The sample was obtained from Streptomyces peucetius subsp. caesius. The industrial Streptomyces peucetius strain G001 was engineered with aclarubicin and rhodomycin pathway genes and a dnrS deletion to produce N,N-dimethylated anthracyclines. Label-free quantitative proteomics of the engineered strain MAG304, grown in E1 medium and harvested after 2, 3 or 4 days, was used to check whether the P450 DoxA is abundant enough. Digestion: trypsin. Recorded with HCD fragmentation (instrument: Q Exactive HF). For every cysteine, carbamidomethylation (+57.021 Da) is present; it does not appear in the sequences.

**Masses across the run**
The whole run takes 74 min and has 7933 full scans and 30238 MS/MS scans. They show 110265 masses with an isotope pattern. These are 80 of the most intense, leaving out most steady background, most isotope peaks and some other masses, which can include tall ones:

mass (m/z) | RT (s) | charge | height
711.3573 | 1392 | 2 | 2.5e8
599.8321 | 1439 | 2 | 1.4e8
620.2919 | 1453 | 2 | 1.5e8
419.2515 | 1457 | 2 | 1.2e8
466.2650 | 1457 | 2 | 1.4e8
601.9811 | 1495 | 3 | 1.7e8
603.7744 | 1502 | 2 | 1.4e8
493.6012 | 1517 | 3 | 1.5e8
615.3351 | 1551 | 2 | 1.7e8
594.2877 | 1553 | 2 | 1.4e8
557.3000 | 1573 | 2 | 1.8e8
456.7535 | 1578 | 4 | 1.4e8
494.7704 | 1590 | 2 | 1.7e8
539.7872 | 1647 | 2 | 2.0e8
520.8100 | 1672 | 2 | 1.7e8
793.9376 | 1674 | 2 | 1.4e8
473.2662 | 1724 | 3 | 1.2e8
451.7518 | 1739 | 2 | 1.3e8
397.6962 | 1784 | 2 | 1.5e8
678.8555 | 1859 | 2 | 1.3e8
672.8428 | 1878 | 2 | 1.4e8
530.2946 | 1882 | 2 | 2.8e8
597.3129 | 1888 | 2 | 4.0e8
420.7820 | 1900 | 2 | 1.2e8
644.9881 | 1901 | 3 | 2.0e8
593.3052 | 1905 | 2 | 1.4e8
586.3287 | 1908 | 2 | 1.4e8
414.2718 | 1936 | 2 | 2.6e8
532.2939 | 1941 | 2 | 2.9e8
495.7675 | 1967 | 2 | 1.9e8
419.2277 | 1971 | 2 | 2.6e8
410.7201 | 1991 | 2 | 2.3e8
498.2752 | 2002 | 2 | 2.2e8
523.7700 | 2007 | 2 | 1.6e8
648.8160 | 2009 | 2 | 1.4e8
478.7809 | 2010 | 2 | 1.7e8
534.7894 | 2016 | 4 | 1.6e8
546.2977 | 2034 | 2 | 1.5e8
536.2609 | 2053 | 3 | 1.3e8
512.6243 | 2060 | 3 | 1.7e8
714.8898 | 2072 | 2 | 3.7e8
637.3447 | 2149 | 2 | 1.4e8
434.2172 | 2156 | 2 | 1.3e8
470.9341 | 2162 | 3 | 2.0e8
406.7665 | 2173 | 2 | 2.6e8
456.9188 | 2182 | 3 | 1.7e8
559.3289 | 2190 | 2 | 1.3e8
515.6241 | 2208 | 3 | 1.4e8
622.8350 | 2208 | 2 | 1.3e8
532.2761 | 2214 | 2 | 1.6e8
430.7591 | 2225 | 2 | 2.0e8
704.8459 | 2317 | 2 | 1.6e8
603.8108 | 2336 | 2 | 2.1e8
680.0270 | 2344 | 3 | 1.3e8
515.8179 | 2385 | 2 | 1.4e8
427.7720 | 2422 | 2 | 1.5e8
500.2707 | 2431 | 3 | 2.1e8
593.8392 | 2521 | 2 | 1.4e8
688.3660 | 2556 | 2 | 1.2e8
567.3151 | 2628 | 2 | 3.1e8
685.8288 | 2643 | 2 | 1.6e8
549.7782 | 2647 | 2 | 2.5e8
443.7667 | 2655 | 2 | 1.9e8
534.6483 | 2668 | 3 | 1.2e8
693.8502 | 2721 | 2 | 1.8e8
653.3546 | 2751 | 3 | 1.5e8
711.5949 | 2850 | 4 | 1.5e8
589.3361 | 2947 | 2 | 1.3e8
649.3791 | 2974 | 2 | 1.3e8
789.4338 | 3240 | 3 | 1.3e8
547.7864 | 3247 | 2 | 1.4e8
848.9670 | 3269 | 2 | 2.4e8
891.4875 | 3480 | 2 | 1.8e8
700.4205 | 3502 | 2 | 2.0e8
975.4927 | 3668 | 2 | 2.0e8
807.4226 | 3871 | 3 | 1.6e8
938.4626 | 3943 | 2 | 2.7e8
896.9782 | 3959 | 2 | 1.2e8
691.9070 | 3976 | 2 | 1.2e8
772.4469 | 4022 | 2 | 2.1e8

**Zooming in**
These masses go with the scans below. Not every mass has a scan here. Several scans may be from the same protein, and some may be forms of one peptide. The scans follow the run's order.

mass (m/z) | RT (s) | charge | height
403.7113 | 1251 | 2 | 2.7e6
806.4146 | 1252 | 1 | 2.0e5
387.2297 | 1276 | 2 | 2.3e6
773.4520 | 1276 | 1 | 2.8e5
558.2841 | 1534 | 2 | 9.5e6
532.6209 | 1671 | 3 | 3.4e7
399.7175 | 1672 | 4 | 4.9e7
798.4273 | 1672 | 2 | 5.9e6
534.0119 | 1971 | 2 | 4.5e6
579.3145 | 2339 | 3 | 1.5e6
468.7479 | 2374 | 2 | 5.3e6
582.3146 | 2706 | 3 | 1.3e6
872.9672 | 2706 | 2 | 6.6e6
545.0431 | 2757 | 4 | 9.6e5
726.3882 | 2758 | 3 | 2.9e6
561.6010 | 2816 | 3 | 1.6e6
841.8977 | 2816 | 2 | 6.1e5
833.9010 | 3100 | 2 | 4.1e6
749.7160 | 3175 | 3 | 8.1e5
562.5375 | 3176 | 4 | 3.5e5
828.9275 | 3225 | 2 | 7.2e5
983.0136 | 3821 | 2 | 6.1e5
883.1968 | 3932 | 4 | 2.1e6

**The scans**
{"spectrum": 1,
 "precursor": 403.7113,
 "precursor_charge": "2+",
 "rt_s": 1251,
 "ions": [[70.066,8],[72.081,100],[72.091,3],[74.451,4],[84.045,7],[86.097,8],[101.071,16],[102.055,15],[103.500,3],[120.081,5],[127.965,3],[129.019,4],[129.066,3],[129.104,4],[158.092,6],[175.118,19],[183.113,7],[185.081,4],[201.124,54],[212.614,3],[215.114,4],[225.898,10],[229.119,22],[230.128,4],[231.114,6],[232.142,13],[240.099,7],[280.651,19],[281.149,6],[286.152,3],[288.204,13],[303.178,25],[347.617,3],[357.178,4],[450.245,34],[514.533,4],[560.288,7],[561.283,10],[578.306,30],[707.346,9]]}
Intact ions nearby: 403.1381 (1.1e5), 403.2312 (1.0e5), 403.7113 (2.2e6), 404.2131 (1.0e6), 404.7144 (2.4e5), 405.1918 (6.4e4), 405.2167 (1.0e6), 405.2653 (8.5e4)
Ranked matches: {"VEQFAGR": 0.99}
Marked peaks:
- 72.081: V immonium
- 84.045: E-H2O immonium
- 101.071: Q immonium
- 102.055: E immonium
- 120.081: F immonium
- 129.066: int AG
- 158.092: y_1-NH3
- 175.118: y_1
- 201.124: a_2
- 215.114: y_2-NH3
- 229.119: b_2
- 232.142: y_2
- 286.152: y_3-NH3
- 303.178: y_3
- 357.178: b_3
- 450.245: y_4
- 561.283: y_5-NH3
- 578.306: y_5
- 707.346: y_6

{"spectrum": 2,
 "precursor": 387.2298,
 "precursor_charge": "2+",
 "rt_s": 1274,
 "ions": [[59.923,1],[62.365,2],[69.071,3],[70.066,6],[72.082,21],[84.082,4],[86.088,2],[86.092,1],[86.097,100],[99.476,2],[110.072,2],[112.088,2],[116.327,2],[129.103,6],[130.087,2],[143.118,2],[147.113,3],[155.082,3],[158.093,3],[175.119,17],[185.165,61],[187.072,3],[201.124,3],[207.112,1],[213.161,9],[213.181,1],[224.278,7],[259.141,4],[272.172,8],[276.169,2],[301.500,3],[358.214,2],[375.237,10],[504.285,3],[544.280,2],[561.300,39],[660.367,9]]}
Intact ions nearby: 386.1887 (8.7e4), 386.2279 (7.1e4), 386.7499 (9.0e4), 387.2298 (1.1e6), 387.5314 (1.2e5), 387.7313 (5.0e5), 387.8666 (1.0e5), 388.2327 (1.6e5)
Ranked matches: {"IVGEVTR": 0.90, "LVGEVTR": 0.05}
The sequence fits with Ile and with Leu.
Marked peaks (first sequence):
- 72.082: V immonium
- 86.097: L/I immonium
- 112.088: R-NH3 immonium
- 158.093: y_1-NH3
- 175.119: y_1
- 185.165: a_2
- 187.072: int GE
- 201.124: int VT
- 213.161: b_2
- 259.141: y_2-NH3
- 276.169: y_2
- 358.214: y_3-NH3
- 375.237: y_3
- 504.285: y_4
- 544.280: y_5-NH3
- 561.300: y_5
- 660.367: y_6

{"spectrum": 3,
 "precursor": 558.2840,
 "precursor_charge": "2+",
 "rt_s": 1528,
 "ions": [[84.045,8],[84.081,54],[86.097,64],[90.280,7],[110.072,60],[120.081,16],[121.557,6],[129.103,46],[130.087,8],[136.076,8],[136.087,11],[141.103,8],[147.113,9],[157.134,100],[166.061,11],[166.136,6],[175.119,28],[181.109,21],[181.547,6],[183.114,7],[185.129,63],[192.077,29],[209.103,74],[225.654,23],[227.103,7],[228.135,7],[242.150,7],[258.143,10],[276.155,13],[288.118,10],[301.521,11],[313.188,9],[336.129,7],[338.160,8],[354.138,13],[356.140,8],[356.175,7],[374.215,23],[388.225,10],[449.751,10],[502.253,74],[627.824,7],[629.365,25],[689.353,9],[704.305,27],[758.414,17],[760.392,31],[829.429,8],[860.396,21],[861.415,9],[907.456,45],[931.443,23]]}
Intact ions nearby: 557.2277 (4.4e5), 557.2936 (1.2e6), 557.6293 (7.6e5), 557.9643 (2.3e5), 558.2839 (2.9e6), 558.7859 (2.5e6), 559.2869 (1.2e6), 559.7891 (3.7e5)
Ranked matches: {"ALAGVSDPEEK": 0.99}
Marked peaks:
- 84.045: E-H2O immonium
- 84.081: K-NH3 immonium
- 86.097: L/I immonium
- 129.103: y_1-H2O
- 130.087: y_1-NH3
- 147.113: y_1
- 157.134: a_2
- 185.129: b_2
- 228.135: int AGV
- 242.150: int LAG
- 258.143: y_2-H2O
- 276.155: y_2
- 313.188: b_4
- 502.253: y_4
- 704.305: y_6
- 860.396: y_8
- 931.443: y_9

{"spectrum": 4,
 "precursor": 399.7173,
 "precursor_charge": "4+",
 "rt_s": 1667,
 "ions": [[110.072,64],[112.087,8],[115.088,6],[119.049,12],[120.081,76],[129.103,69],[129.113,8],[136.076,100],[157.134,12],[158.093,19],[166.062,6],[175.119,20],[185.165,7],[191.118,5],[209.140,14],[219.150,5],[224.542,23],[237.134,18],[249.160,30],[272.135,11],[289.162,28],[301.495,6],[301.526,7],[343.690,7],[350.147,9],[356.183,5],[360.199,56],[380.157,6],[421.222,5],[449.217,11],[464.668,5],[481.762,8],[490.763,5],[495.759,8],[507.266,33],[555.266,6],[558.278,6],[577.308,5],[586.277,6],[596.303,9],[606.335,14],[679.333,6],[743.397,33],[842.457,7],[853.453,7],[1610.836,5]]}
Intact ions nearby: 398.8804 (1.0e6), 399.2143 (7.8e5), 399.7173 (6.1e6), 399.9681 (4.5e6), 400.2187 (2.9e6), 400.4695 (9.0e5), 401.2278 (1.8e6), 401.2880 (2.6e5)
Ranked matches: {"YIKPDHVHVFAGGR": 0.99}
Marked peaks:
- 110.072: H immonium
- 112.087: R-NH3 immonium
- 120.081: F immonium
- 129.113: R immonium
- 136.076: Y immonium
- 158.093: y_1-NH3
- 175.119: y_1
- 209.140: int HV-CO
- 237.134: int HV
- 249.160: a_2
- 272.135: y_3-NH3
- 289.162: y_3
- 350.147: int PDH
- 360.199: y_4
- 495.759: b_8²⁺
- 507.266: y_5
- 596.303: y_11²⁺
- 606.335: y_6
- 743.397: y_7
- 842.457: y_8
- 853.453: b_7

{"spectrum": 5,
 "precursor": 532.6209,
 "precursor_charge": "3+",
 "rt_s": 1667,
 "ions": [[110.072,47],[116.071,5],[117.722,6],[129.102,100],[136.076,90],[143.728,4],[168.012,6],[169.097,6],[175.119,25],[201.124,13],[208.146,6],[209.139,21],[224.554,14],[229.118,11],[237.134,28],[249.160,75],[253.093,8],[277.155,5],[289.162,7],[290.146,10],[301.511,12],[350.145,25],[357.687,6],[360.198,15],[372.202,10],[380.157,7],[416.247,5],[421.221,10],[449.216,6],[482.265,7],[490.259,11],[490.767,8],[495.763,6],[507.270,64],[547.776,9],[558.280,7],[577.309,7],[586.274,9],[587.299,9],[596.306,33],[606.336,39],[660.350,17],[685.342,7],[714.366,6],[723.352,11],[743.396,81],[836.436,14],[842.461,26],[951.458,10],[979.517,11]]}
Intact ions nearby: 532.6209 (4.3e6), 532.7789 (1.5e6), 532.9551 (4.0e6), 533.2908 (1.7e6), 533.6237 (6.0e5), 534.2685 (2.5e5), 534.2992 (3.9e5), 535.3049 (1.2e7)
The same neutral mass as scan 4, in a different charge state and at about the same time. The peaks in common include scan 4's y_1, y_3, y_4, y_5, y_6, y_7, y_8 and y_11²⁺.
Ranked matches: {"YIKPDHVHVFAGGR": 0.99}
Marked peaks:
- 110.072: H immonium
- 136.076: Y immonium
- 175.119: y_1
- 209.139: int HV-CO
- 237.134: int HV
- 249.160: a_2
- 253.093: int DH
- 277.155: b_2
- 289.162: y_3
- 350.145: int PDH
- 360.198: y_4
- 372.202: y_7²⁺
- 449.216: int PDHV
- 490.259: y_9²⁺
- 495.763: b_8²⁺
- 507.270: y_5
- 547.776: y_10²⁺
- 586.274: int PDHVH
- 587.299: y_11-H2O²⁺
- 596.306: y_11²⁺
- 606.336: y_6
- 660.350: y_12²⁺
- 685.342: int PDHVHV
- 743.396: y_7
- 836.436: b_7-NH3
- 842.461: y_8
- 979.517: y_9

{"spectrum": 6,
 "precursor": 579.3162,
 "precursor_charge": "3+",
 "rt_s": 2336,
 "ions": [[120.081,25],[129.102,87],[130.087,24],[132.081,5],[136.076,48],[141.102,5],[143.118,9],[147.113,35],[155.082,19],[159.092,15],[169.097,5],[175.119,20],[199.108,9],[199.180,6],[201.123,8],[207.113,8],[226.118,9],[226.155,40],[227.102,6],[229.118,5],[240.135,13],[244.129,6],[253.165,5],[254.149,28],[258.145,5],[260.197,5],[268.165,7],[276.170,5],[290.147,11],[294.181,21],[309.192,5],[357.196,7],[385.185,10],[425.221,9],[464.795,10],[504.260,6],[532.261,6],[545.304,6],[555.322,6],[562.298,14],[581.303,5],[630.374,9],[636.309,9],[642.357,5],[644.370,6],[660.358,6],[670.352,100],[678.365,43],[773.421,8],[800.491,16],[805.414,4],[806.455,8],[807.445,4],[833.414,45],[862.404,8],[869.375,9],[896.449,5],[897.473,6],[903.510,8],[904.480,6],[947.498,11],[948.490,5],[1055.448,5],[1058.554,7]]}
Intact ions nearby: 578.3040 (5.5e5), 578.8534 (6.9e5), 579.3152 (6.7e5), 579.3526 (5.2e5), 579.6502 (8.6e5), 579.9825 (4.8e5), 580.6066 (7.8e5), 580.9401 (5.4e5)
Ranked matches: {"IRDVADYPKPGVMFK": 0.90}
Marked peaks:
- 120.081: F immonium
- 129.102: y_1-H2O
- 130.087: y_1-NH3
- 136.076: Y immonium
- 147.113: y_1
- 155.082: int PG
- 226.155: int PK
- 253.165: b_2-NH3
- 254.149: int PGV
- 276.170: y_2-H2O
- 294.181: y_2
- 425.221: y_3
- 532.261: int PGVMF
- 555.322: b_5
- 581.303: y_5
- 642.357: a_6
- 670.352: b_6
- 678.365: y_6
- 805.414: a_7
- 806.455: y_7
- 833.414: b_7
- 903.510: y_8
- 1058.554: b_9

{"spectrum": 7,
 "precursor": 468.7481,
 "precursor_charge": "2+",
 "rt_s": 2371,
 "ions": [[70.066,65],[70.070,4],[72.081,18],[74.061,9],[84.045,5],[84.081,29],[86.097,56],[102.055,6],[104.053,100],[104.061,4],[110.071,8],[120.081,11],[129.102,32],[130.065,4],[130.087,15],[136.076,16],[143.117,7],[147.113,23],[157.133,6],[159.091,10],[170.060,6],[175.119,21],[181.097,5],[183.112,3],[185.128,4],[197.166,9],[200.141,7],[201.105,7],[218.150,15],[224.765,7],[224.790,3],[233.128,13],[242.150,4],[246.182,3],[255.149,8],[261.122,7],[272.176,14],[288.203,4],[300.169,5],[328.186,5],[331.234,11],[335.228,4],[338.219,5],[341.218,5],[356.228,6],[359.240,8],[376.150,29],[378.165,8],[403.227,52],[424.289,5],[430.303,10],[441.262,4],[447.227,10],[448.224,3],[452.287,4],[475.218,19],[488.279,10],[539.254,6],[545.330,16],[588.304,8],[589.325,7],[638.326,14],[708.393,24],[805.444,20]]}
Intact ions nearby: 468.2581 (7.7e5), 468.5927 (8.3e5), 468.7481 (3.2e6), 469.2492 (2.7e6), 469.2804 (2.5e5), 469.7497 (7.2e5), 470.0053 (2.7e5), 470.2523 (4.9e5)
Ranked matches: {"MPYDVLAK": 0.99}
Marked peaks:
- 70.066: P immonium
- 72.081: V immonium
- 84.081: K-NH3 immonium
- 86.097: L/I immonium
- 104.053: M immonium
- 129.102: y_1-H2O
- 130.087: y_1-NH3
- 136.076: Y immonium
- 147.113: y_1
- 157.133: int LA-CO
- 185.128: int LA
- 200.141: y_2-H2O
- 201.105: a_2
- 218.150: y_2
- 233.128: int PY-CO
- 261.122: int PY
- 328.186: int DVL
- 331.234: y_3
- 376.150: int PYD
- 378.165: int YDV
- 403.227: y_7²⁺
- 430.303: y_4
- 475.218: int PYDV
- 545.330: y_5
- 588.304: int PYDVL
- 708.393: y_6
- 805.444: y_7

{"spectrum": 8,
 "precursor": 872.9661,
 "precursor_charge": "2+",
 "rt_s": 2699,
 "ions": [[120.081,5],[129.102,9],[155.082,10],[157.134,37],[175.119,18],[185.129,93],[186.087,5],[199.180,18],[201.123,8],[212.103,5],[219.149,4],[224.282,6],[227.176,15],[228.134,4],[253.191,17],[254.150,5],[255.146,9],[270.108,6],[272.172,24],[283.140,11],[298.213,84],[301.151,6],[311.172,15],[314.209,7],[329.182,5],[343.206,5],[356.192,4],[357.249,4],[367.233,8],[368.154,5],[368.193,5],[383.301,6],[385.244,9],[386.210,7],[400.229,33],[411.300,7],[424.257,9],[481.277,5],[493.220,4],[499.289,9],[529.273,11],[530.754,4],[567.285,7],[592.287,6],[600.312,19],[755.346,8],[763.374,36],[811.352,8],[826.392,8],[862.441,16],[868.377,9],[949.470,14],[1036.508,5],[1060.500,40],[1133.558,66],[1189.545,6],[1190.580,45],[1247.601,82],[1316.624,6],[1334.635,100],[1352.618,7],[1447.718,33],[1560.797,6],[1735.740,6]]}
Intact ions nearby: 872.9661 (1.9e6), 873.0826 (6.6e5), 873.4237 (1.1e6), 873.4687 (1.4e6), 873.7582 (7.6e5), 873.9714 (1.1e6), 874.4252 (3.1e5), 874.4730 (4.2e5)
Ranked matches: {"AIILSGGPSSVYAEGAPR": 0.99}
Marked peaks:
- 155.082: int GP
- 157.134: a_2
- 175.119: y_1
- 185.129: b_2
- 199.180: int II-CO
- 201.123: int LS
- 212.103: int GGP
- 227.176: int II
- 255.146: y_2-NH3
- 272.172: y_2
- 298.213: b_3
- 314.209: int ILS
- 343.206: y_3
- 383.301: a_4
- 400.229: y_4
- 411.300: b_4
- 529.273: y_5
- 567.285: y_11²⁺
- 600.312: y_6
- 763.374: y_7
- 862.441: y_8
- 949.470: y_9
- 1036.508: y_10
- 1133.558: y_11
- 1190.580: y_12
- 1247.601: y_13
- 1316.624: y_14-H2O
- 1334.635: y_14
- 1447.718: y_15
- 1560.797: y_16
Probable co-eluting peptide: ATQAGGAVLLGGPGDYEPHAYVCSAR, charge 3, m/z 873.09; its peaks: b_3 301.151, y_4 493.220, y_5 592.287, y_6 755.346, y_7 826.392, y_9 1060.500, y_10 1189.545, y_16 1735.740

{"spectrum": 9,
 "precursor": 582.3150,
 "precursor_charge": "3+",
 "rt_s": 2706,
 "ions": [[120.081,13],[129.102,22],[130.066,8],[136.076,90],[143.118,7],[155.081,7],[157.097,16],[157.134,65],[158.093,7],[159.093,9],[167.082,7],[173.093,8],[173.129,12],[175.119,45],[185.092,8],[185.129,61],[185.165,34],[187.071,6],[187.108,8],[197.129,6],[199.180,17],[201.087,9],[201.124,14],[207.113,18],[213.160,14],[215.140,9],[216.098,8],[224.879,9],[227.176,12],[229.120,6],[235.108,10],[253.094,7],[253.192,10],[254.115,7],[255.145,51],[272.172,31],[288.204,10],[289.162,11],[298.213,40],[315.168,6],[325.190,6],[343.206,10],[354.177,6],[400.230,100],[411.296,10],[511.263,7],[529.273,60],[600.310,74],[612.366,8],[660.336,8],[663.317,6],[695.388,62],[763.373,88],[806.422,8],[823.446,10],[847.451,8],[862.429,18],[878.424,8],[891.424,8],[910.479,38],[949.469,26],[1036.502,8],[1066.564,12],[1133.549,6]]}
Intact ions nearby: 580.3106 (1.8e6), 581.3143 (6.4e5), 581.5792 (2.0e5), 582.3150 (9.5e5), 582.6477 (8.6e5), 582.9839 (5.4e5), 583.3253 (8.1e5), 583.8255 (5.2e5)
The same neutral mass as scan 8, at another charge and at about the same time. Recurring here: scan 8's y_3, y_4, y_5, y_6, y_7, y_9, y_10 and y_11.
Ranked matches: {"AIILSGGPSSVYAEGAPR": 0.99}
Marked peaks:
- 136.076: Y immonium
- 155.081: int GP
- 157.097: int PS-CO
- 157.134: a_2
- 158.093: y_1-NH3
- 167.082: int PS-H2O
- 173.093: int AE-CO
- 173.129: int LS-CO
- 175.119: y_1
- 185.092: int PS
- 185.129: b_2
- 187.071: int EG
- 187.108: int SV
- 199.180: int II-CO
- 201.087: int AE
- 201.124: int LS
- 207.113: int YA-CO
- 227.176: int II
- 235.108: int YA
- 255.145: y_2-NH3
- 272.172: y_2
- 298.213: b_3
- 315.168: int LSGG
- 343.206: y_3
- 400.230: y_4
- 411.296: b_4
- 511.263: y_5-H2O
- 529.273: y_5
- 600.310: y_6
- 612.366: b_7
- 763.373: y_7
- 949.469: y_9
- 1036.502: y_10
- 1133.549: y_11

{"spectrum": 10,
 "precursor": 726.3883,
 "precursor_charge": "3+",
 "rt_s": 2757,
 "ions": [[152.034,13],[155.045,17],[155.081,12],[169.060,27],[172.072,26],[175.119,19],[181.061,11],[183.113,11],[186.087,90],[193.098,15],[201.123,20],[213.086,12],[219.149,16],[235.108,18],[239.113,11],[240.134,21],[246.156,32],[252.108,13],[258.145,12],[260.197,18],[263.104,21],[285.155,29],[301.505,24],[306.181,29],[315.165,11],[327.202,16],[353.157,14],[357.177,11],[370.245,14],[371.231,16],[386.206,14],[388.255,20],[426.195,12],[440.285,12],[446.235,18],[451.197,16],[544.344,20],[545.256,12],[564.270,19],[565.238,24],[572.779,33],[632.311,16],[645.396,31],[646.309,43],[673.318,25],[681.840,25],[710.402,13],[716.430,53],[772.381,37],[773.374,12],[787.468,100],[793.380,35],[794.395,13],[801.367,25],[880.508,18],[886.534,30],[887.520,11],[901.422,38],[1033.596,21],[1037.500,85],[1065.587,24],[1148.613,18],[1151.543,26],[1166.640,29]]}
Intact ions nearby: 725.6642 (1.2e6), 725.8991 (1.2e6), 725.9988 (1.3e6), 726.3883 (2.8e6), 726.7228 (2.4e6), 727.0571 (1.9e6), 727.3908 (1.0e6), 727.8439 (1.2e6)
Ranked matches: {"KGETEQVEKDFVAATGVQLK": 0.99}
Marked peaks:
- 240.134: int TGV-H2O
- 258.145: int TGV
- 260.197: y_2
- 285.155: int GVQ
- 315.165: b_3
- 357.177: int EQV
- 370.245: y_3-H2O
- 371.231: y_3-NH3
- 386.206: int TGVQ
- 388.255: y_3
- 544.344: y_5
- 545.256: b_5
- 564.270: b_10-NH3²⁺
- 572.779: b_10²⁺
- 645.396: y_6
- 646.309: b_11²⁺
- 673.318: b_6
- 716.430: y_7
- 772.381: b_7
- 787.468: y_8
- 886.534: y_9
- 901.422: b_8
- 1033.596: y_10
- 1148.613: y_11
Probable co-eluting peptide: GNSDSLPDTHNPFFAEAEAR, charge 3, m/z 725.67; its peaks: b_2 172.072, y_1 175.119, y_2 246.156, y_4 446.235, y_7 793.380, y_9 1037.500, y_10 1151.543

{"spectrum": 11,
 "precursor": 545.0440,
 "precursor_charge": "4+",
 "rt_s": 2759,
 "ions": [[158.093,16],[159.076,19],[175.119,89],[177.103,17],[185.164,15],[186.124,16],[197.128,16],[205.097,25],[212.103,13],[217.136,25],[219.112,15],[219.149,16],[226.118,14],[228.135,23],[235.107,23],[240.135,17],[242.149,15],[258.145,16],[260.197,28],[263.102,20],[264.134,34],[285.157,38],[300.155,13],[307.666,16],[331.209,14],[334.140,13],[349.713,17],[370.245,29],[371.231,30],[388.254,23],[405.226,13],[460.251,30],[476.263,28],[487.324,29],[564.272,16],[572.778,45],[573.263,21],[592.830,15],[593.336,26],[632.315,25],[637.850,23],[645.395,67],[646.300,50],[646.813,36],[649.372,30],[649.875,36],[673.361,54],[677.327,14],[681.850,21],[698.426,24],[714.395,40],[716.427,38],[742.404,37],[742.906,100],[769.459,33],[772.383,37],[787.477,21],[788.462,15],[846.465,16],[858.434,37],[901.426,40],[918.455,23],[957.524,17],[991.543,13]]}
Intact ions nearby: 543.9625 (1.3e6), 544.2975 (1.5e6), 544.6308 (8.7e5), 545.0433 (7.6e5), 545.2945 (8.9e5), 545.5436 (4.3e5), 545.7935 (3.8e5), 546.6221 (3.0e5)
Same neutral mass as scan 10, at another charge and at about the same time. Recurring here: that scan's b_7, b_8, b_10²⁺, y_2, y_3, y_6, y_7 and y_8.
Ranked matches: {"KGETEQVEKDFVAATGVQLK": 0.99}
Marked peaks:
- 186.124: b_2
- 240.135: int TGV-H2O
- 242.149: int VAA
- 258.145: int TGV
- 260.197: y_2
- 285.157: int GVQ
- 349.713: y_7-H2O²⁺
- 370.245: y_3-H2O
- 371.231: y_3-NH3
- 388.254: y_3
- 487.324: y_4
- 572.778: b_10²⁺
- 645.395: y_6
- 698.426: y_7-H2O
- 716.427: y_7
- 769.459: y_8-H2O
- 772.383: b_7
- 787.477: y_8
- 901.426: b_8

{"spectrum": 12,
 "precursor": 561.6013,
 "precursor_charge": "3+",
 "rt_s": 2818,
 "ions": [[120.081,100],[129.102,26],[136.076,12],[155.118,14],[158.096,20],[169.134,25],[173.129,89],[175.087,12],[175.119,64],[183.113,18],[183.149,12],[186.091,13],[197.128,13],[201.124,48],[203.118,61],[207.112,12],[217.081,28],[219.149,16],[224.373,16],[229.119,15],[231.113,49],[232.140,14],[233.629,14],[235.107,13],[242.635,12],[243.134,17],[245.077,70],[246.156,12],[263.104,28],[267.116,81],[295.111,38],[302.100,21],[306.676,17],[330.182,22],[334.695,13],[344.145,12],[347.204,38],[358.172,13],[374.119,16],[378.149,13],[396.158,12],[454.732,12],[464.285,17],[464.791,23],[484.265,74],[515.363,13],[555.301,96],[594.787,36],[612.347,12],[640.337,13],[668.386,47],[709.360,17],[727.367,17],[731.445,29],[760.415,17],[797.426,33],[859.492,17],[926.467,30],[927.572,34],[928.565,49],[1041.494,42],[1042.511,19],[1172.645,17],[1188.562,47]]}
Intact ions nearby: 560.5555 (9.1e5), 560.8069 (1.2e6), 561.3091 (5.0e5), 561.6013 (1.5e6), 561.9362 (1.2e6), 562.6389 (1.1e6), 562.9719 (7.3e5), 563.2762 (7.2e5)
Ranked matches: {"M[+15.9949]FTVFDEELAHTAR": 0.99}
Marked peaks:
- 120.081: F immonium
- 173.129: int TV-CO
- 175.119: y_1
- 183.113: int TV-H2O
- 201.124: int TV
- 217.081: int DE-CO
- 231.113: b_2-CH4SO
- 233.629: y_4-H2O²⁺
- 235.107: int FD-CO
- 242.635: y_4²⁺
- 243.134: int EL
- 245.077: int DE
- 246.156: y_2
- 263.104: int FD
- 267.116: a_2
- 295.111: b_2
- 330.182: y_3-NH3
- 334.695: y_6²⁺
- 347.204: y_3
- 374.119: int DEE
- 378.149: b_3-H2O
- 396.158: b_3
- 454.732: y_8-H2O²⁺
- 484.265: y_4
- 555.301: y_5
- 594.787: y_10²⁺
- 668.386: y_6
- 797.426: y_7
- 926.467: y_8
- 1041.494: y_9
- 1188.562: y_10

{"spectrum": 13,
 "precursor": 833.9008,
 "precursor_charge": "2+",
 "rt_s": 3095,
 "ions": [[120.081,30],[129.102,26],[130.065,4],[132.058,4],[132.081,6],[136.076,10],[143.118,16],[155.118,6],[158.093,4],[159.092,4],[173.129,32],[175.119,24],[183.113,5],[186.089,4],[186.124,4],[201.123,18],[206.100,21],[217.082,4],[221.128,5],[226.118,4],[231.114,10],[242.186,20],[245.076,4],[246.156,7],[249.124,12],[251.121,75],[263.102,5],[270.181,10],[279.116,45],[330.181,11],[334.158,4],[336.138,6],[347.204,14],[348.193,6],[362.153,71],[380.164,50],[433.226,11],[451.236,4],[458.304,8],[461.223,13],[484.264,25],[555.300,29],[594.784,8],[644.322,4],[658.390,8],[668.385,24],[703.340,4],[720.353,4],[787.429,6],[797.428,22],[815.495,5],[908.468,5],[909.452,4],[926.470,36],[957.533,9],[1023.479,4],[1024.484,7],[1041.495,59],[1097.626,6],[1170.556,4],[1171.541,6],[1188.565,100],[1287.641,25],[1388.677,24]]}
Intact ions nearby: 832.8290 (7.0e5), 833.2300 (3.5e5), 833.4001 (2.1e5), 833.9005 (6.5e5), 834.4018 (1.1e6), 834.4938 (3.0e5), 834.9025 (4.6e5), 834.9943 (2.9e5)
Compared with scan 12, this peptide measures about 16.00 Da lighter. Recurring here: scan 12's y_4, y_5, y_6, y_7, y_8, y_9, y_10 and y_10²⁺. Moved by the same mass: that scan's b_2 to 279.116, b_3 to 380.164.
Ranked matches: {"MFTVFDEELAHTAR": 0.99}
Marked peaks:
- 120.081: F immonium
- 158.093: y_1-NH3
- 173.129: int TV-CO
- 175.119: y_1
- 183.113: int TV-H2O
- 201.123: int TV
- 217.082: int DE-CO
- 221.128: int FT-CO
- 231.114: int FT-H2O
- 245.076: int DE
- 246.156: y_2
- 249.124: int FT
- 251.121: a_2
- 263.102: int FD
- 279.116: b_2
- 330.181: y_3-NH3
- 347.204: y_3
- 348.193: int FTV
- 362.153: b_3-H2O
- 380.164: b_3
- 461.223: b_4-H2O
- 484.264: y_4
- 555.300: y_5
- 594.784: y_10²⁺
- 644.322: y_11²⁺
- 668.385: y_6
- 797.428: y_7
- 908.468: y_8-H2O
- 909.452: y_8-NH3
- 926.470: y_8
- 1023.479: y_9-H2O
- 1041.495: y_9
- 1170.556: y_10-H2O
- 1171.541: y_10-NH3
- 1188.565: y_10
- 1287.641: y_11
- 1388.677: y_12

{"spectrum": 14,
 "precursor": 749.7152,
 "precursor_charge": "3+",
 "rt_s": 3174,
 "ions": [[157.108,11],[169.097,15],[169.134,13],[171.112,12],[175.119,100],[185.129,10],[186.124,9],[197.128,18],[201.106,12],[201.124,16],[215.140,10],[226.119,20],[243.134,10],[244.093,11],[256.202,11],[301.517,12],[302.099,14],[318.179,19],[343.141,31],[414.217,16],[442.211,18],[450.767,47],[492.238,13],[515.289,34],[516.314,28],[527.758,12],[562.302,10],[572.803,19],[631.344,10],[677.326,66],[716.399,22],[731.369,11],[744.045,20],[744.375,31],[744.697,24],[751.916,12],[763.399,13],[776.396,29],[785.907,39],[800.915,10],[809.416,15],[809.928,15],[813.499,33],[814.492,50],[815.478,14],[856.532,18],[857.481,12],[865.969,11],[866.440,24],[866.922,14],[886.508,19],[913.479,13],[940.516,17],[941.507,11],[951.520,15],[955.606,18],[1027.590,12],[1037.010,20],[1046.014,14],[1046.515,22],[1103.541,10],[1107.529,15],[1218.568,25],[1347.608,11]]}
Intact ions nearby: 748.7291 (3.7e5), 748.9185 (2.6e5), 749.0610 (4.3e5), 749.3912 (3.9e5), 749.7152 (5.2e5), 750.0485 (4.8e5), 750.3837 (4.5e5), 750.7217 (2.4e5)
Ranked matches: {"RYLEDVPTEDEIRDVLER": 0.99}
Marked peaks:
- 157.108: y_1-H2O
- 175.119: y_1
- 450.767: y_7²⁺
- 515.289: y_8²⁺
- 516.314: y_4
- 562.302: b_4
- 572.803: y_9²⁺
- 631.344: y_5
- 677.326: b_5
- 744.045: precursor-NH3³⁺
- 744.375: precursor-NH3³⁺ 13C
- 776.396: b_6
- 785.907: y_13²⁺
- 1037.010: b_17²⁺
- 1046.014: y_17²⁺
- 1046.515: y_17²⁺ 13C
- 1103.541: b_9
- 1218.568: b_10
- 1347.608: b_11

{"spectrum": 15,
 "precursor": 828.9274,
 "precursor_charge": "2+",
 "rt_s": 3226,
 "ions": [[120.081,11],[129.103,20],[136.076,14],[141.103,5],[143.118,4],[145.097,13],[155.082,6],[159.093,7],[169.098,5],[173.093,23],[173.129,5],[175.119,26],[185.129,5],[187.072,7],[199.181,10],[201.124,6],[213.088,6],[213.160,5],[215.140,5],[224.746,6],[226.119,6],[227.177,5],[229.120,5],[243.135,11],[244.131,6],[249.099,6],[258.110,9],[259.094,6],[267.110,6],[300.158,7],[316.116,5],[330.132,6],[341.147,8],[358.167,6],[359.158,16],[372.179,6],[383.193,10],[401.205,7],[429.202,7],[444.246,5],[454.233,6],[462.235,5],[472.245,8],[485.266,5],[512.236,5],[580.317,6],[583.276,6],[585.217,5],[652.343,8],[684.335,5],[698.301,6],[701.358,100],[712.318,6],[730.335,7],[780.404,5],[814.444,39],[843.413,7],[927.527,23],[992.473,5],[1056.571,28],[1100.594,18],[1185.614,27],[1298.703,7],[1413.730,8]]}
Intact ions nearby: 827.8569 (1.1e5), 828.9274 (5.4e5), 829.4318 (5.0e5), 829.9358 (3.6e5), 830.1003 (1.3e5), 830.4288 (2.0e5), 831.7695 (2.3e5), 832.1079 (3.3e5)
Ranked matches: {"TAADLEELLPAASAER": 0.99}
Marked peaks:
- 141.103: int PA-CO
- 145.097: a_2
- 155.082: b_2-H2O
- 169.098: int PA
- 173.093: b_2
- 175.119: y_1
- 187.072: int AD
- 199.181: int LL-CO
- 201.124: int DL-CO
- 215.140: int LE-CO
- 226.119: b_3-H2O
- 227.177: int LL
- 229.120: int DL
- 243.135: int LE
- 244.131: b_3
- 258.110: int AAD
- 259.094: int EE
- 300.158: int ADL
- 341.147: b_4-H2O
- 358.167: y_3-NH3
- 359.158: b_4
- 372.179: int LEE
- 429.202: int ADLE
- 444.246: a_5
- 454.233: b_5-H2O
- 462.235: y_4
- 472.245: b_5
- 485.266: int LEEL
- 583.276: b_6-H2O
- 684.335: y_7-NH3
- 701.358: y_7
- 712.318: b_7-H2O
- 730.335: b_7
- 814.444: y_8
- 843.413: b_8
- 927.527: y_9
- 1056.571: y_10
- 1185.614: y_11
- 1298.703: y_12
- 1413.730: y_13

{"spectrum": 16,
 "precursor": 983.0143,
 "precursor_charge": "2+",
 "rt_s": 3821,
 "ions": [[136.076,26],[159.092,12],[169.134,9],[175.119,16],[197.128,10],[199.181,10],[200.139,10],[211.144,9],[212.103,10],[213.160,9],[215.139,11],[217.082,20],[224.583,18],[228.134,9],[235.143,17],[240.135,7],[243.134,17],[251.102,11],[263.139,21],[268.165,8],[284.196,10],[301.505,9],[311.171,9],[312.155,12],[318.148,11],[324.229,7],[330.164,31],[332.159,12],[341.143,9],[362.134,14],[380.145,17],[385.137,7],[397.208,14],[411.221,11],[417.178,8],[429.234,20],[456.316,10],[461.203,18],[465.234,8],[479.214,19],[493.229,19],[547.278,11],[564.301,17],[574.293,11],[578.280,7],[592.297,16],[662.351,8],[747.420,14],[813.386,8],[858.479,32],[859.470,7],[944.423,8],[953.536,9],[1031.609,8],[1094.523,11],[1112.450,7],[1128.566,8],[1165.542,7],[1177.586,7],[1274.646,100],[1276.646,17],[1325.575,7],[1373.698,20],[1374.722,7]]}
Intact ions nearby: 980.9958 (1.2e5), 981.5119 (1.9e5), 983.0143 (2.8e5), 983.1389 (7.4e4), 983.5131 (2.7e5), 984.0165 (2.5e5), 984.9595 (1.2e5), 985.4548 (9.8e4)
Ranked matches: {"VYSEIVPSTMPVAEMLAK": 0.90}
Marked peaks:
- 136.076: Y immonium
- 200.139: y_2-H2O
- 235.143: a_2
- 263.139: b_2
- 268.165: int PVA
- 312.155: int SEI-H2O
- 330.164: int SEI
- 332.159: b_3-H2O
- 362.134: int YSE-H2O
- 380.145: int YSE
- 397.208: int PVAE
- 417.178: int PSTM
- 429.234: int SEIV
- 461.203: b_4-H2O
- 479.214: b_4
- 493.229: int YSEI
- 564.301: a_5
- 574.293: b_5-H2O
- 592.297: b_5
- 662.351: y_6
- 858.479: y_8
- 1177.586: y_11
- 1274.646: y_12
- 1373.698: y_13
- 1374.722: b_13

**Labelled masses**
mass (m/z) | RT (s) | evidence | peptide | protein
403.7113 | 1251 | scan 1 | VEQFAGR | -
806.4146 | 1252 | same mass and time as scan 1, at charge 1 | VEQFAGR | -
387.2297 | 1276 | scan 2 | IVGEVTR | guaA
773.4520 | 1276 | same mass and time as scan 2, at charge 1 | IVGEVTR | guaA
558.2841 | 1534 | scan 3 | ALAGVSDPEEK | guaA
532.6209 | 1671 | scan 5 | YIKPDHVHVFAGGR | -
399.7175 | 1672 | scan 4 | YIKPDHVHVFAGGR | -
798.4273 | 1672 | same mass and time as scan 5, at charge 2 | YIKPDHVHVFAGGR | -
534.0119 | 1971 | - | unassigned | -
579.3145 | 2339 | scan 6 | IRDVADYPKPGVMFK | -
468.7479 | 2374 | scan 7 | MPYDVLAK | guaA
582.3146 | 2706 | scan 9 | AIILSGGPSSVYAEGAPR | guaA
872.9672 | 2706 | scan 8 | AIILSGGPSSVYAEGAPR | guaA
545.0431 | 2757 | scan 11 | KGETEQVEKDFVAATGVQLK | guaA
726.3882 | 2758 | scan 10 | KGETEQVEKDFVAATGVQLK | guaA
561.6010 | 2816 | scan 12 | M[+15.9949]FTVFDEELAHTAR | -
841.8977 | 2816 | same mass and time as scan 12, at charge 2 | M[+15.9949]FTVFDEELAHTAR | -
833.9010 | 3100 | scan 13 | MFTVFDEELAHTAR | -
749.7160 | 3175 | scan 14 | RYLEDVPTEDEIRDVLER | -
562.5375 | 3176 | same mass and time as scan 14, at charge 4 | RYLEDVPTEDEIRDVLER | -
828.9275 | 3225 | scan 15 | TAADLEELLPAASAER | -
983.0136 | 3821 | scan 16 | VYSEIVPSTMPVAEMLAK | guaA
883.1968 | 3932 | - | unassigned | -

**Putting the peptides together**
- Scans 2, 3, 7, 8, 9, 10, 11 and 16: 6 peptides of GMP synthase [glutamine-hydrolyzing] (guaA, A0ABY6IA81). These scans cover residues 34-51, 55-72, 262-281, 292-302, 412-418 and 489-496 of its 526 residues.